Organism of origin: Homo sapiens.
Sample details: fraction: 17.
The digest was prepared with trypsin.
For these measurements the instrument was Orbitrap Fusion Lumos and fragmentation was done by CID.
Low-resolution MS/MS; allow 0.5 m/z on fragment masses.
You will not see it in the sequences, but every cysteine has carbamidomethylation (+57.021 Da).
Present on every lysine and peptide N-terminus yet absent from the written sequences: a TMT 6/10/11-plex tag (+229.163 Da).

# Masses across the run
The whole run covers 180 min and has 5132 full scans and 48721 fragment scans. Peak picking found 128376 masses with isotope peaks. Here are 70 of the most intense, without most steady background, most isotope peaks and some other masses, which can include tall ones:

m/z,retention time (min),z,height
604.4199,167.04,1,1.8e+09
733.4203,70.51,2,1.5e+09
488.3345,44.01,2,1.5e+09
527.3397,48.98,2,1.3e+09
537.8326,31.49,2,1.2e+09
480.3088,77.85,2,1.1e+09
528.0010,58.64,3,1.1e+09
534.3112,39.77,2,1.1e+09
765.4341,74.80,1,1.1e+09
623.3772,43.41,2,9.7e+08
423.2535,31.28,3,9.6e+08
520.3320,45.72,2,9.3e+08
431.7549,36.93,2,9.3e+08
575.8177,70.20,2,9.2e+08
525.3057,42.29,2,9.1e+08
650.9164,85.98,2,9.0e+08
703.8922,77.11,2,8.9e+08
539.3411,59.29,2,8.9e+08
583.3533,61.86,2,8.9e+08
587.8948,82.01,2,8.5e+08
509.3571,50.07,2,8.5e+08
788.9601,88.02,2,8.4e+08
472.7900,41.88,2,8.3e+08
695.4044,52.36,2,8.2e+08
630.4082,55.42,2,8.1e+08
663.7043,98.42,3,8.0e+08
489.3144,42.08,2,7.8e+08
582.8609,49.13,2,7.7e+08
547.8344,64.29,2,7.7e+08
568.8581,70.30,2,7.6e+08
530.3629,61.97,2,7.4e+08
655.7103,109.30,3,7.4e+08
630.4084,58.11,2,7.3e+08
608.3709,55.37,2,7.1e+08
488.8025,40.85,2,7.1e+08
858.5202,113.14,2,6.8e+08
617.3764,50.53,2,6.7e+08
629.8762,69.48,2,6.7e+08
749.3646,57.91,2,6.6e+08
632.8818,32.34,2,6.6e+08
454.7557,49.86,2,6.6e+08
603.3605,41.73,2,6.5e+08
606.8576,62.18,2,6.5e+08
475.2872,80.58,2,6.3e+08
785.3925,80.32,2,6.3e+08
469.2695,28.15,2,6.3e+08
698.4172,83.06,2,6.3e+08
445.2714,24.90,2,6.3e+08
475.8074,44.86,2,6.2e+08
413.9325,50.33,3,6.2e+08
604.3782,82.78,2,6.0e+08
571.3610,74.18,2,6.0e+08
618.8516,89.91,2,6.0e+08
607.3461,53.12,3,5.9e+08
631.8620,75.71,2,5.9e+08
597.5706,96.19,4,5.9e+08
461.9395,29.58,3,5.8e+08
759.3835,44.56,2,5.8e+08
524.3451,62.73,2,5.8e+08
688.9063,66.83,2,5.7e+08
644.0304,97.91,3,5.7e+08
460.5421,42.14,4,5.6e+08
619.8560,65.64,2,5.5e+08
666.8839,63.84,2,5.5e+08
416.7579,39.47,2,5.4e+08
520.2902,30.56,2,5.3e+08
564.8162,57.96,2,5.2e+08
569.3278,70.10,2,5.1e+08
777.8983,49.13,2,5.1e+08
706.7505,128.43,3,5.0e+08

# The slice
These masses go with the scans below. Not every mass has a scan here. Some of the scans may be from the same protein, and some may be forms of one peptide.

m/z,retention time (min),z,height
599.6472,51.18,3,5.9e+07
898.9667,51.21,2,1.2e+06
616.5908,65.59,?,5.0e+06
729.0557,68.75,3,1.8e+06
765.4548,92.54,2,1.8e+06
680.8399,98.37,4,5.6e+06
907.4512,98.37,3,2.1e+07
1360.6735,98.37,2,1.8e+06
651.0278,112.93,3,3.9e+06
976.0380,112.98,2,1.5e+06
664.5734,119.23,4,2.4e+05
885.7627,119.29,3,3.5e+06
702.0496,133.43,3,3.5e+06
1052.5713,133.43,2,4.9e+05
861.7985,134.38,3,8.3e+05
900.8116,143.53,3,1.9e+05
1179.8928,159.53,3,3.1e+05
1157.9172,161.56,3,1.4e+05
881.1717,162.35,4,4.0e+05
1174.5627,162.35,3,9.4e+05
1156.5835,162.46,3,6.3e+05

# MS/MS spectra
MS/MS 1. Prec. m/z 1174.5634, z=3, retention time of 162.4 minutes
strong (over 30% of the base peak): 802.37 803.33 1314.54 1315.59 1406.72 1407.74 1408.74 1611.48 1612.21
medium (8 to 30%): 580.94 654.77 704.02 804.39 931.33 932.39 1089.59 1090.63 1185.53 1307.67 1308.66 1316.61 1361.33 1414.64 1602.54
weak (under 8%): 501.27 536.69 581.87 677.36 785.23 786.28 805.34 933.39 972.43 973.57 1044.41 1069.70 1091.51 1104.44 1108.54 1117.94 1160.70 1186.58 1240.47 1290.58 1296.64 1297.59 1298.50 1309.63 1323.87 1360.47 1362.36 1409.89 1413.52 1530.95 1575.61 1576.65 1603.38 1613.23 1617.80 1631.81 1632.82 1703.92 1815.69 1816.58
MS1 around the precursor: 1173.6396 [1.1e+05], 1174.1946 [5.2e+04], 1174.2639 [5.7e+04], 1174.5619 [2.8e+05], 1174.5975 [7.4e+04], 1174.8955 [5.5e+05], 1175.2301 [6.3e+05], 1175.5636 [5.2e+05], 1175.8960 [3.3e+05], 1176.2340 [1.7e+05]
Peptide matches: {"IGYNPDTVAFVPISGWNGDNMLEPSANMPW": "90%"}
What each peak is:
1406.72 → b11
802.37 → y7
803.33 → y7 M+1
1307.67 → b10
1089.59 → b8
1308.66 → b10 M+1
931.33 → y8
704.02 → b11(2+)
1090.63 → b8 M+1
580.94 → b9(2+)
932.39 → y8 M+1
1160.70 → b9
677.36 → b4
1290.58 → b10-NH3
1576.65 → y14 M+1
785.23 → y7-NH3
1703.92 → b14
1575.61 → y14
1044.41 → y9
972.43 → b7-H2O

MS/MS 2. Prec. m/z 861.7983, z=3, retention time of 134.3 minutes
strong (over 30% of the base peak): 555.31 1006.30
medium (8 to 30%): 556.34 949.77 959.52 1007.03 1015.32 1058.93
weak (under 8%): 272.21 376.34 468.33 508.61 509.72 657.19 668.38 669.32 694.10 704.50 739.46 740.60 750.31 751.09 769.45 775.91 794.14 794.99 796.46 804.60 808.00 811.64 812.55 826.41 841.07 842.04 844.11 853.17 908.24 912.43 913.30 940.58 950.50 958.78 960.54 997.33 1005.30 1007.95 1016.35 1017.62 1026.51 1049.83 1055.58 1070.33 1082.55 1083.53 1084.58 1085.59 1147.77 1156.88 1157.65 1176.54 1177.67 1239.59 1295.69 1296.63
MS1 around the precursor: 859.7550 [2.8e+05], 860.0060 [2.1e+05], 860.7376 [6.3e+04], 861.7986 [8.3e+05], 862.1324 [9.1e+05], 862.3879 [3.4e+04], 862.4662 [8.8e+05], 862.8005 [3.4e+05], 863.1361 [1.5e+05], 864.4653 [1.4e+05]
Peptide matches: {"GPAAAAAGYGCPLLSDLTLSPVPR": "99%"}
What each peak is:
1006.30 → b19-H2O(2+)
555.31 → y5
1015.32 → b19(2+)
556.34 → y5 M+1
1058.93 → b20(2+)
949.77 → b18-H2O(2+) or y18-H2O(2+)
959.52 → b9
468.33 → y4
1156.88 → b22(2+)
908.24 → b17(2+)
1147.77 → b22-H2O(2+)
739.46 → b7
960.54 → b9 M+1
750.31 → b14(2+)
1176.54 → b11
769.45 → y7
796.46 → b8
704.50 → y13(2+)
1177.67 → b11 M+1
740.60 → b7 M+1

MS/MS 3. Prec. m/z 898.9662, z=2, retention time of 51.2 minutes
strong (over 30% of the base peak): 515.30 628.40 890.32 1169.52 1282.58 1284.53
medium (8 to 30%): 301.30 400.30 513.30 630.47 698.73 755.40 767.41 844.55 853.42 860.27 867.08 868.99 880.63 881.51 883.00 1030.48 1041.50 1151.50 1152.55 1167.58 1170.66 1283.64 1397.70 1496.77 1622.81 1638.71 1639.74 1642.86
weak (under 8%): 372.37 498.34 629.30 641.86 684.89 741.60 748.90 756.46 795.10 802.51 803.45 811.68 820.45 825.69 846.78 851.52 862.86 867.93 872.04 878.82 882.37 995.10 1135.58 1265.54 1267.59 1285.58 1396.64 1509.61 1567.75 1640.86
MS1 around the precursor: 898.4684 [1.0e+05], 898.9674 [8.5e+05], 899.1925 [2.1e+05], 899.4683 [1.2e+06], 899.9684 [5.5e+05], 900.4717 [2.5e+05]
Peptide matches: {"AVIDQCNHDNILR": "99%"}
What each peak is:
628.40 → b4
1169.52 → y9
1282.58 → b9
515.30 → y4
890.32 → precursor-H2O(2+)
1284.53 → y10
400.30 → b2
755.40 → b11(2+)
1397.70 → y11
1152.55 → y9-NH3
881.51 → y7
1496.77 → y12
301.30 → b1
513.30 → b3
1041.50 → y8
1622.81 → b12
1167.58 → b8
1151.50 → y9-H2O
767.41 → y6
1170.66 → y9 M+1
1283.64 → b9 M+1
630.47 → y5
1030.48 → b7
748.90 → y12(2+)
756.46 → b5
641.86 → b9(2+)
629.30 → b4 M+1
372.37 → a2
1267.59 → y10-NH3
882.37 → y7 M+1
1265.54 → b9-NH3
1509.61 → b11
1396.64 → b10
498.34 → y4-NH3
1285.58 → y10 M+1

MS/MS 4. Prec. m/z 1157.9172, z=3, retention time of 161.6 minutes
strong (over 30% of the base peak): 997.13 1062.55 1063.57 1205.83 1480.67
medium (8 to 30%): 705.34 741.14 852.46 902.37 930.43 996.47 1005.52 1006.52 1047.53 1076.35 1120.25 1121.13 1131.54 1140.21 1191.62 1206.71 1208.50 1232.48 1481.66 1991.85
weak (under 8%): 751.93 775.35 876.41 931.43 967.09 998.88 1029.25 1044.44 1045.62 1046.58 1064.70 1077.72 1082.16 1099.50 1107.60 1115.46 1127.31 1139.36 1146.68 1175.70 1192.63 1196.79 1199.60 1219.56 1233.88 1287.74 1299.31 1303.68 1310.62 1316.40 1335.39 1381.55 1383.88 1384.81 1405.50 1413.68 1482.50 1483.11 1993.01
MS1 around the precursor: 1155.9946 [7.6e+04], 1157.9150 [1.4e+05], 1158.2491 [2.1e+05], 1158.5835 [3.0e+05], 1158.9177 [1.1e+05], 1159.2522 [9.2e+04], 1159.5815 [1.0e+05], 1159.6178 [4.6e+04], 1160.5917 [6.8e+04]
Peptide matches: {"QTSGATTEADW(kyn)VPLELCFGIPLFSSELNR": "40%"}
What each peak is:
1062.55 → y9
1480.67 → b12
1063.57 → y9 M+1
1205.83 → b20(2+)
1481.66 → b12 M+1
1232.48 → y11
1076.35 → b9
996.47 → y17(2+)
1005.52 → b8
1191.62 → b10
852.46 → y7
1140.21 → b19-H2O(2+)
741.14 → b12(2+)
1006.52 → b8 M+1
705.34 → y6
1991.85 → y17
1196.79 → b20-H2O(2+)
775.35 → b6
1310.62 → b22(2+)
967.09 → b16(2+)
1993.01 → y17 M+1
1381.55 → b11
876.41 → b7
1175.70 → y10
1192.63 → b10 M+1
1044.44 → y9-H2O

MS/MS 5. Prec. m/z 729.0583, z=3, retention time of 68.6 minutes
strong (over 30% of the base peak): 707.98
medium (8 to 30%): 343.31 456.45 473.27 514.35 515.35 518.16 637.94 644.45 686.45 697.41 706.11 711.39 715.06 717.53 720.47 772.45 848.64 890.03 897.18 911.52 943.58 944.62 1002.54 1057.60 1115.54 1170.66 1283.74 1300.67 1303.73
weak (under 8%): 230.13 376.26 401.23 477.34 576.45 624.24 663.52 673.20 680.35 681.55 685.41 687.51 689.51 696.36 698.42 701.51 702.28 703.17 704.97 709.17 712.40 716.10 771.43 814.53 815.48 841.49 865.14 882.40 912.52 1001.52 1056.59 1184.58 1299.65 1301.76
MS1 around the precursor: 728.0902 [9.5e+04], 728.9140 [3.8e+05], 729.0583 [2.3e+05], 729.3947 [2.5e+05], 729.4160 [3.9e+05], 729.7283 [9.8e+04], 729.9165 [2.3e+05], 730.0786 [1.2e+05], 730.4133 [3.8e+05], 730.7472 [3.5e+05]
Peptide matches: {"YPGFM(ox)PQAHPGLGGGPK": "99%"}
What each peak is:
911.52 → y8
456.45 → y8(2+)
848.64 → y15(2+)
897.18 → y16(2+)
686.45 → b10(2+)
473.27 → y2
637.94 → b9(2+)
715.06 → b11(2+)
706.11 → b11-H2O(2+)
644.45 → y5
912.52 → y8 M+1
771.43 → b12(2+)
814.53 → y7
841.49 → b5
673.20 → y12(2+)
376.26 → y1

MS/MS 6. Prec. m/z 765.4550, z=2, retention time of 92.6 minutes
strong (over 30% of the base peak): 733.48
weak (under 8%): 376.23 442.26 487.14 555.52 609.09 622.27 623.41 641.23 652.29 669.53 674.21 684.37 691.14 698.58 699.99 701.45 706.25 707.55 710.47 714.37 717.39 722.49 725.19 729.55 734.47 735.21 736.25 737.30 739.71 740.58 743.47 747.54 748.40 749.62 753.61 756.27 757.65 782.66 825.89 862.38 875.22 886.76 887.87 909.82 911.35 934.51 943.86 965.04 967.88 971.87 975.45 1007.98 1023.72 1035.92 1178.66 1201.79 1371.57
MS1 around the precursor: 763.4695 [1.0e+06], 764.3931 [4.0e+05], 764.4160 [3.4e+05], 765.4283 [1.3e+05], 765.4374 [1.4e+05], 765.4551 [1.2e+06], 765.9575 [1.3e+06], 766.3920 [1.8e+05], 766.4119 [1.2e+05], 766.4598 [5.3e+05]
Peptide matches: {"VLLNIGQQM(ox)LR": "90%"}
What each peak is:
748.40 → y6
1201.79 → y10
782.66 → b5
669.53 → b4
975.45 → y8

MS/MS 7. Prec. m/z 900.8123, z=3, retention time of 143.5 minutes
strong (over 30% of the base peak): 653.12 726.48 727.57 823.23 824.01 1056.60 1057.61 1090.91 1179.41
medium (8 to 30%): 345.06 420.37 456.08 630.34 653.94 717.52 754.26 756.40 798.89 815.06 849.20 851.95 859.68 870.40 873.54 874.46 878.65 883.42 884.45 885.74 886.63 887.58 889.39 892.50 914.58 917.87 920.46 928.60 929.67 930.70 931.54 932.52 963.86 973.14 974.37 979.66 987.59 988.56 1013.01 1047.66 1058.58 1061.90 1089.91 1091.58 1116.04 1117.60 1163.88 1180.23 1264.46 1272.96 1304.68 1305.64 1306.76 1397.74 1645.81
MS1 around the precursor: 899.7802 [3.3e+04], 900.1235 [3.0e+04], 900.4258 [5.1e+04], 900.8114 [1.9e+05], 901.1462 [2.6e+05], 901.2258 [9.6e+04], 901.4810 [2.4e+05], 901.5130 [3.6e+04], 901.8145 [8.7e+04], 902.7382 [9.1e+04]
Peptide matches: {"DLVAQTAQPDQPNYGFPLDLLR": "90%"}
What each peak is:
823.23 → y14(2+)
1056.60 → b8
1057.61 → b8 M+1
726.48 → y6
653.12 → y11(2+)
930.70 → y8
928.60 → b7
973.14 → y17(2+)
1304.68 → y11
756.40 → b5
873.54 → y7
929.67 → b7 M+1
914.58 → b15(2+)
931.54 → y8 M+1

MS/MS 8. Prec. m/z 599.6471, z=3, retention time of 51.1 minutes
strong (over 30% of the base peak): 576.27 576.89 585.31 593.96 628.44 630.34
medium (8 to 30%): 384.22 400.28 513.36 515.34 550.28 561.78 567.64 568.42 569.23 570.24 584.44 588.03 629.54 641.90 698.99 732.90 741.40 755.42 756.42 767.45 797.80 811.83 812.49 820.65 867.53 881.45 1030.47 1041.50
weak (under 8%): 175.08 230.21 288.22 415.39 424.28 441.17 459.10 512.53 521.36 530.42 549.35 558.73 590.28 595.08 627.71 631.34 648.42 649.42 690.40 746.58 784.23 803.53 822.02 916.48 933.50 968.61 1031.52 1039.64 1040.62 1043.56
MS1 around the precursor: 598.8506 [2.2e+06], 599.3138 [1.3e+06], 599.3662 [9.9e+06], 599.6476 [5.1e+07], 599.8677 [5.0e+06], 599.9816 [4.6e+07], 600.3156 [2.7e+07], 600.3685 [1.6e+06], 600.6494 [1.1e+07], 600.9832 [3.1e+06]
The same neutral mass as scan 3, at another charge and at about the same time. Recurring here: scan 3's b7, b9(2+), b11(2+), y4, y5, y6, y7 and y8.
Peptide matches: {"AVIDQCNHDNILR": "99%"}
What each peak is:
593.96 → precursor-H2O(3+)
628.44 → b4
585.31 → y9(2+)
576.27 → y9-H2O(2+) or b8-NH3(2+)
630.34 → y5
641.90 → b9(2+)
755.42 → b11(2+)
515.34 → y4
767.45 → y6
811.83 → b12(2+)
698.99 → b10(2+)
513.36 → b3
384.22 → y6(2+) or y3-NH3
881.45 → y7
584.44 → b8(2+)
629.54 → b4 M+1
1030.47 → b7
400.28 → b2
1041.50 → y8
441.17 → y7(2+)
916.48 → b6
521.36 → y8(2+)
288.22 → y2
1031.52 → b7 M+1
175.08 → y1
631.34 → y5 M+1

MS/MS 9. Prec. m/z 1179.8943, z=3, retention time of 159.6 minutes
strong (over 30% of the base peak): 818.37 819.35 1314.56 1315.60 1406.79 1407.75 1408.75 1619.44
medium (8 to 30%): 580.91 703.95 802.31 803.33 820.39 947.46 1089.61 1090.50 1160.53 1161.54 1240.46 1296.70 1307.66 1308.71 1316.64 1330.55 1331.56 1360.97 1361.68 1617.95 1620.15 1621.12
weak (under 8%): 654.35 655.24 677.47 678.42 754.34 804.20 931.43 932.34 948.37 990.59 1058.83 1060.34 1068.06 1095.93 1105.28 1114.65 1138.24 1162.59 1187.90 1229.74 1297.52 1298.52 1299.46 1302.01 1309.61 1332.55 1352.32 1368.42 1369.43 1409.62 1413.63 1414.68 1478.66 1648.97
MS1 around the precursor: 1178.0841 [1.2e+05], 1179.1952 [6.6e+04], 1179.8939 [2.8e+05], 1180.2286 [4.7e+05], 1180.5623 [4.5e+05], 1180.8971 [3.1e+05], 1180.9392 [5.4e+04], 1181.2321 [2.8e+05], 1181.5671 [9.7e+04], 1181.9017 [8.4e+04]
Compared with scan 1, the neutral mass is about 15.99 Da heavier. Shared peaks include scan 1's b4, b8, b9, b9(2+), b10, b11 and b11(2+). Moved by the same mass: scan 1's y7 to 818.37, y8 to 947.46.
Peptide matches: {"IGYNPDTVAFVPISGWNGDNMLEPSANM(ox)PW": "75%"}
What each peak is:
1406.79 → b11
818.37 → y7
819.35 → y7 M+1
1307.66 → b10
1089.61 → b8
1360.97 → b23(2+)
1308.71 → b10 M+1
703.95 → b11(2+)
947.46 → y8
580.91 → b9(2+)
1090.50 → b8 M+1
1160.53 → b9
948.37 → y8 M+1
677.47 → b4
990.59 → b7

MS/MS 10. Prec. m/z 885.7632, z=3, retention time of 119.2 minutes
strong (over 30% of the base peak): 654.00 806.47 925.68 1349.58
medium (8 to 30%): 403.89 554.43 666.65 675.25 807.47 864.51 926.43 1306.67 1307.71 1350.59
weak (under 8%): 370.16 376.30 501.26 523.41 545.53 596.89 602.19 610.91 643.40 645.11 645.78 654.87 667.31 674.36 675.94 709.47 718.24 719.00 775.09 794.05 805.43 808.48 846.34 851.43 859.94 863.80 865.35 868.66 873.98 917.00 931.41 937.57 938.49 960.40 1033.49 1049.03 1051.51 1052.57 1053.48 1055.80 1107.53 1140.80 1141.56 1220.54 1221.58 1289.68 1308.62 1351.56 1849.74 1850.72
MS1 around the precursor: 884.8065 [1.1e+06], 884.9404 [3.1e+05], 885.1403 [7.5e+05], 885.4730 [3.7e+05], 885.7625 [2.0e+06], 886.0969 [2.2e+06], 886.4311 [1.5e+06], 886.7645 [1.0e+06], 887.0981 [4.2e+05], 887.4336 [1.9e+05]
Peptide matches: {"SGWNGDNM(ox)LEPSANMPWFK": "99%"}
What each peak is:
925.68 → b15(2+)
654.00 → y9(2+)
806.47 → y4
1349.58 → b10
807.47 → y4 M+1
1350.59 → b10 M+1
1306.67 → y9
554.43 → b8(2+)
1307.71 → y9 M+1
403.89 → y4(2+)
675.25 → b10(2+)
666.65 → b10-H2O(2+) or b10-NH3(2+)
1051.51 → y6
523.41 → y2
1052.57 → y6 M+1
610.91 → b9(2+)
1107.53 → b8
937.57 → y5
376.30 → y1
960.40 → b7
674.36 → b4
846.34 → b6
1849.74 → b15
1033.49 → y6-H2O
1220.54 → b9
1221.58 → b9 M+1
1850.72 → b15 M+1
859.94 → b14(2+)
775.09 → y11(2+)
1289.68 → y9-NH3
938.49 → y5 M+1

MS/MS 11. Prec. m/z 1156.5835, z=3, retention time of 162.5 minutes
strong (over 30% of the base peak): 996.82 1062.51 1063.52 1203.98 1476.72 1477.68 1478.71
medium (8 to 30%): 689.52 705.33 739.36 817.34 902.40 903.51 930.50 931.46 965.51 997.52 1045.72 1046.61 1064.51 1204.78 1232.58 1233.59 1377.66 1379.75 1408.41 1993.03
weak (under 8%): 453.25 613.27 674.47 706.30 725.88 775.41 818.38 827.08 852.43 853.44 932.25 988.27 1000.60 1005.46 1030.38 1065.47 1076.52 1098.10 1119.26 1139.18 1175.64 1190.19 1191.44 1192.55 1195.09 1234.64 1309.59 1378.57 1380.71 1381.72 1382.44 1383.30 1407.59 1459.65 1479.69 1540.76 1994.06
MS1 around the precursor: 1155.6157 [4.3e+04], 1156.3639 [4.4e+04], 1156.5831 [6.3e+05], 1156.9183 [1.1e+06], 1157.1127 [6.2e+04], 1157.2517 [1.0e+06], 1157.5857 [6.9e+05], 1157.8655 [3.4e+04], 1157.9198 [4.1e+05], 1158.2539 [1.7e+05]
Peptide matches: {"QTSGATTEADWVPLELCFGIPLFSSELNR": "99%"}
What each peak is:
1062.51 → y9
1063.52 → y9 M+1
1476.72 → b12
996.82 → y17(2+)
1203.98 → b20(2+)
1232.58 → y11 or y21(2+)
689.52 → b11(2+)
739.36 → b12(2+)
1377.66 → b11
705.33 → y6
1379.75 → y12
965.51 → y8
1378.57 → b11 M+1
852.43 → y7
1382.44 → b23(2+)
706.30 → y6 M+1
1459.65 → b12-NH3
1076.52 → b9
827.08 → y14(2+)
1191.44 → b10
674.47 → b5
1380.71 → y12 M+1
1139.18 → y19(2+)
853.44 → y7 M+1
1175.64 → y10
1005.46 → b8
775.41 → b6

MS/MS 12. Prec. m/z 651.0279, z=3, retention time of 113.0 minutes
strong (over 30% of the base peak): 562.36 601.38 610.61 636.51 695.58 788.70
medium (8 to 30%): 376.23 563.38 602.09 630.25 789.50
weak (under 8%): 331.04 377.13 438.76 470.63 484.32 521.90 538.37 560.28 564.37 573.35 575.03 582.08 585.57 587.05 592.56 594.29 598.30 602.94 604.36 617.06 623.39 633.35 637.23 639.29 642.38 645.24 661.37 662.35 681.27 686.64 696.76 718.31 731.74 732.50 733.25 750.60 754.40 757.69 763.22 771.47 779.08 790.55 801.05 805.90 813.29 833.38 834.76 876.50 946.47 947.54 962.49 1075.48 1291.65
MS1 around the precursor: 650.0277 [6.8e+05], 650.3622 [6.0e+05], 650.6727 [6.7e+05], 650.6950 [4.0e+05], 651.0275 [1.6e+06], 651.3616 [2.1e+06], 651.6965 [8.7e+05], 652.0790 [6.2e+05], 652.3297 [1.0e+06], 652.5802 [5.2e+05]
Peptide matches: {"LGGFDNIESGAVWK": "99%"}
What each peak is:
695.58 → b12(2+)
562.36 → y2
601.38 → b10-H2O(2+)
610.61 → b10(2+)
788.70 → b13(2+)
376.23 → y1
563.38 → y2 M+1
661.37 → y3
538.37 → b8(2+)
946.47 → b7
377.13 → y1 M+1
833.38 → b6
947.54 → b7 M+1
438.76 → y6(2+)
662.35 → y3 M+1
876.50 → y6
1075.48 → b8
604.36 → b4

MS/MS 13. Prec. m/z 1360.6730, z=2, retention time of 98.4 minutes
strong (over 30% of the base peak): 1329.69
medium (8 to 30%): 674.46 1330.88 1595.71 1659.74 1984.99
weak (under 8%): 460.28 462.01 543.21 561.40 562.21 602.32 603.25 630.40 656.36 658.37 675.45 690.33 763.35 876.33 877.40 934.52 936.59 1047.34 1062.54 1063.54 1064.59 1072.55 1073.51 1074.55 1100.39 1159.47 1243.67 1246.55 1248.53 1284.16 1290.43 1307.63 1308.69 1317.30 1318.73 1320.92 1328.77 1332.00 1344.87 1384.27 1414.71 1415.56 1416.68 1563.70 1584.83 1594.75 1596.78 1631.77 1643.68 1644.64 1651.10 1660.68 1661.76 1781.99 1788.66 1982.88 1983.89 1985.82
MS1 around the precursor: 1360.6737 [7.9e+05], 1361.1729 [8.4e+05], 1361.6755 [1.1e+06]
Peptide matches: {"VMTIPYQPM(ox)PASSPVICAGGQDR": "90%"}
What each peak is:
674.46 → b4
561.40 → b3
675.45 → b4 M+1
1062.54 → b7
1414.71 → y14
460.28 → b2
1072.55 → y10
656.36 → b4-H2O
1415.56 → y14 M+1
934.52 → b6
763.35 → y7
543.21 → b3-H2O
1246.55 → y12
562.21 → b3 M+1

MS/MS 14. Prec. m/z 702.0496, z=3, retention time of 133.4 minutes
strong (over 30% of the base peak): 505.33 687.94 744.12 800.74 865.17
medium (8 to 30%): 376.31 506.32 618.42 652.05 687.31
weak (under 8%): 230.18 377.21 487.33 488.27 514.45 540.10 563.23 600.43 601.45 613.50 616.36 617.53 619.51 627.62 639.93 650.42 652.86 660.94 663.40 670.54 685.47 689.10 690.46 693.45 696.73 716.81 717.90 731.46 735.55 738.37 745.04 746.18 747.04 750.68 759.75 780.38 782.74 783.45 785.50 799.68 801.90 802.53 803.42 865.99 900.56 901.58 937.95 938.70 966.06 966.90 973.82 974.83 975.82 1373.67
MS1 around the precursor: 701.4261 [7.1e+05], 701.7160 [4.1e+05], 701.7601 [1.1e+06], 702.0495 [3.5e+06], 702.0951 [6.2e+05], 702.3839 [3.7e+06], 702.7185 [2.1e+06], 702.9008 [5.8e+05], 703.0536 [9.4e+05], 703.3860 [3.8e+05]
Peptide matches: {"YFFNVSDEAALLEK": "99%"}
What each peak is:
800.74 → b12(2+)
744.12 → b11(2+)
505.33 → y2
865.17 → b13(2+)
687.31 → b3 or b10(2+)
652.05 → b9(2+)
618.42 → y3
376.31 → y1
506.32 → y2 M+1
619.51 → y3 M+1
731.46 → y4
616.36 → b8(2+)
900.56 → b5
487.33 → y2-H2O
377.21 → y1 M+1
802.53 → y5
601.45 → y3-NH3
600.43 → y3-H2O
901.58 → b5 M+1
803.42 → y5 M+1
488.27 → y2-H2O M+1
1373.67 → b10

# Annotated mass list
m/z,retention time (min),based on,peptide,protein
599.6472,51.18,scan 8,AVIDQCNHDNILR,ITGA2
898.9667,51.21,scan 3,AVIDQCNHDNILR,ITGA2
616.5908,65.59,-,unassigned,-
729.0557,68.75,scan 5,YPGFM(ox)PQAHPGLGGGPK,AHDC1
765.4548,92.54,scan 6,VLLNIGQQM(ox)LR,SLC7A1
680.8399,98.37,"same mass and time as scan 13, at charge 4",VMTIPYQPM(ox)PASSPVICAGGQDR,PCBP1
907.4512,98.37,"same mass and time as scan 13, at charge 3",VMTIPYQPM(ox)PASSPVICAGGQDR,PCBP1
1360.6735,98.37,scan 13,VMTIPYQPM(ox)PASSPVICAGGQDR,PCBP1
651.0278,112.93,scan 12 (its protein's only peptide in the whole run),LGGFDNIESGAVWK,ARID4B (rests on one peptide)
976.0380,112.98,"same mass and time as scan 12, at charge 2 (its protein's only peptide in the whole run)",LGGFDNIESGAVWK,ARID4B (rests on one peptide)
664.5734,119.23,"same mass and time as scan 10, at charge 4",SGWNGDNM(ox)LEPSANMPWFK,EEF1A1 (or a close relative)
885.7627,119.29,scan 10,SGWNGDNM(ox)LEPSANMPWFK,EEF1A1 (or a close relative)
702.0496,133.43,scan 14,YFFNVSDEAALLEK,ITGA2
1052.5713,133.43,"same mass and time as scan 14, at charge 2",YFFNVSDEAALLEK,ITGA2
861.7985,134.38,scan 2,GPAAAAAGYGCPLLSDLTLSPVPR,AHDC1
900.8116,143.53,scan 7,DLVAQTAQPDQPNYGFPLDLLR,FAM91A1
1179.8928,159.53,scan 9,IGYNPDTVAFVPISGWNGDNMLEPSANM(ox)PW (uncertain),"EEF1A1 (or a close relative), if the peptide is right"
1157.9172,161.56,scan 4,QTSGATTEADW(kyn)VPLELCFGIPLFSSELNR (only a guess),"FAM91A1, if the peptide is right"
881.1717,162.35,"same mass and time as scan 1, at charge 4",IGYNPDTVAFVPISGWNGDNMLEPSANMPW,EEF1A1 (or a close relative)
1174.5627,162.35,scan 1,IGYNPDTVAFVPISGWNGDNMLEPSANMPW,EEF1A1 (or a close relative)
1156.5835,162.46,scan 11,QTSGATTEADWVPLELCFGIPLFSSELNR,FAM91A1

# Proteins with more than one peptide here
- Scans 1 and 10: 2 peptides of Elongation factor 1-alpha 1 (EEF1A1, P68104). These scans cover residues 181-212 of its 462 residues. Each could also come from a close relative. Scan 9 may belong here too.
- Scans 2 and 5: 2 peptides of Transcription factor Gibbin (AHDC1, Q5TGY3). These scans cover residues 1530-1553 and 1566-1582 of its 1603 residues.
- Scans 3, 8 and 14: 2 peptides of Integrin alpha-2 (ITGA2, P17301). These scans cover residues 294-306 and 340-353 of its 1181 residues.
- Scans 7 and 11: 2 peptides of Protein FAM91A1 (FAM91A1, Q658Y4). These scans cover residues 457-478 and 710-738 of its 838 residues. Scan 4 may belong here too.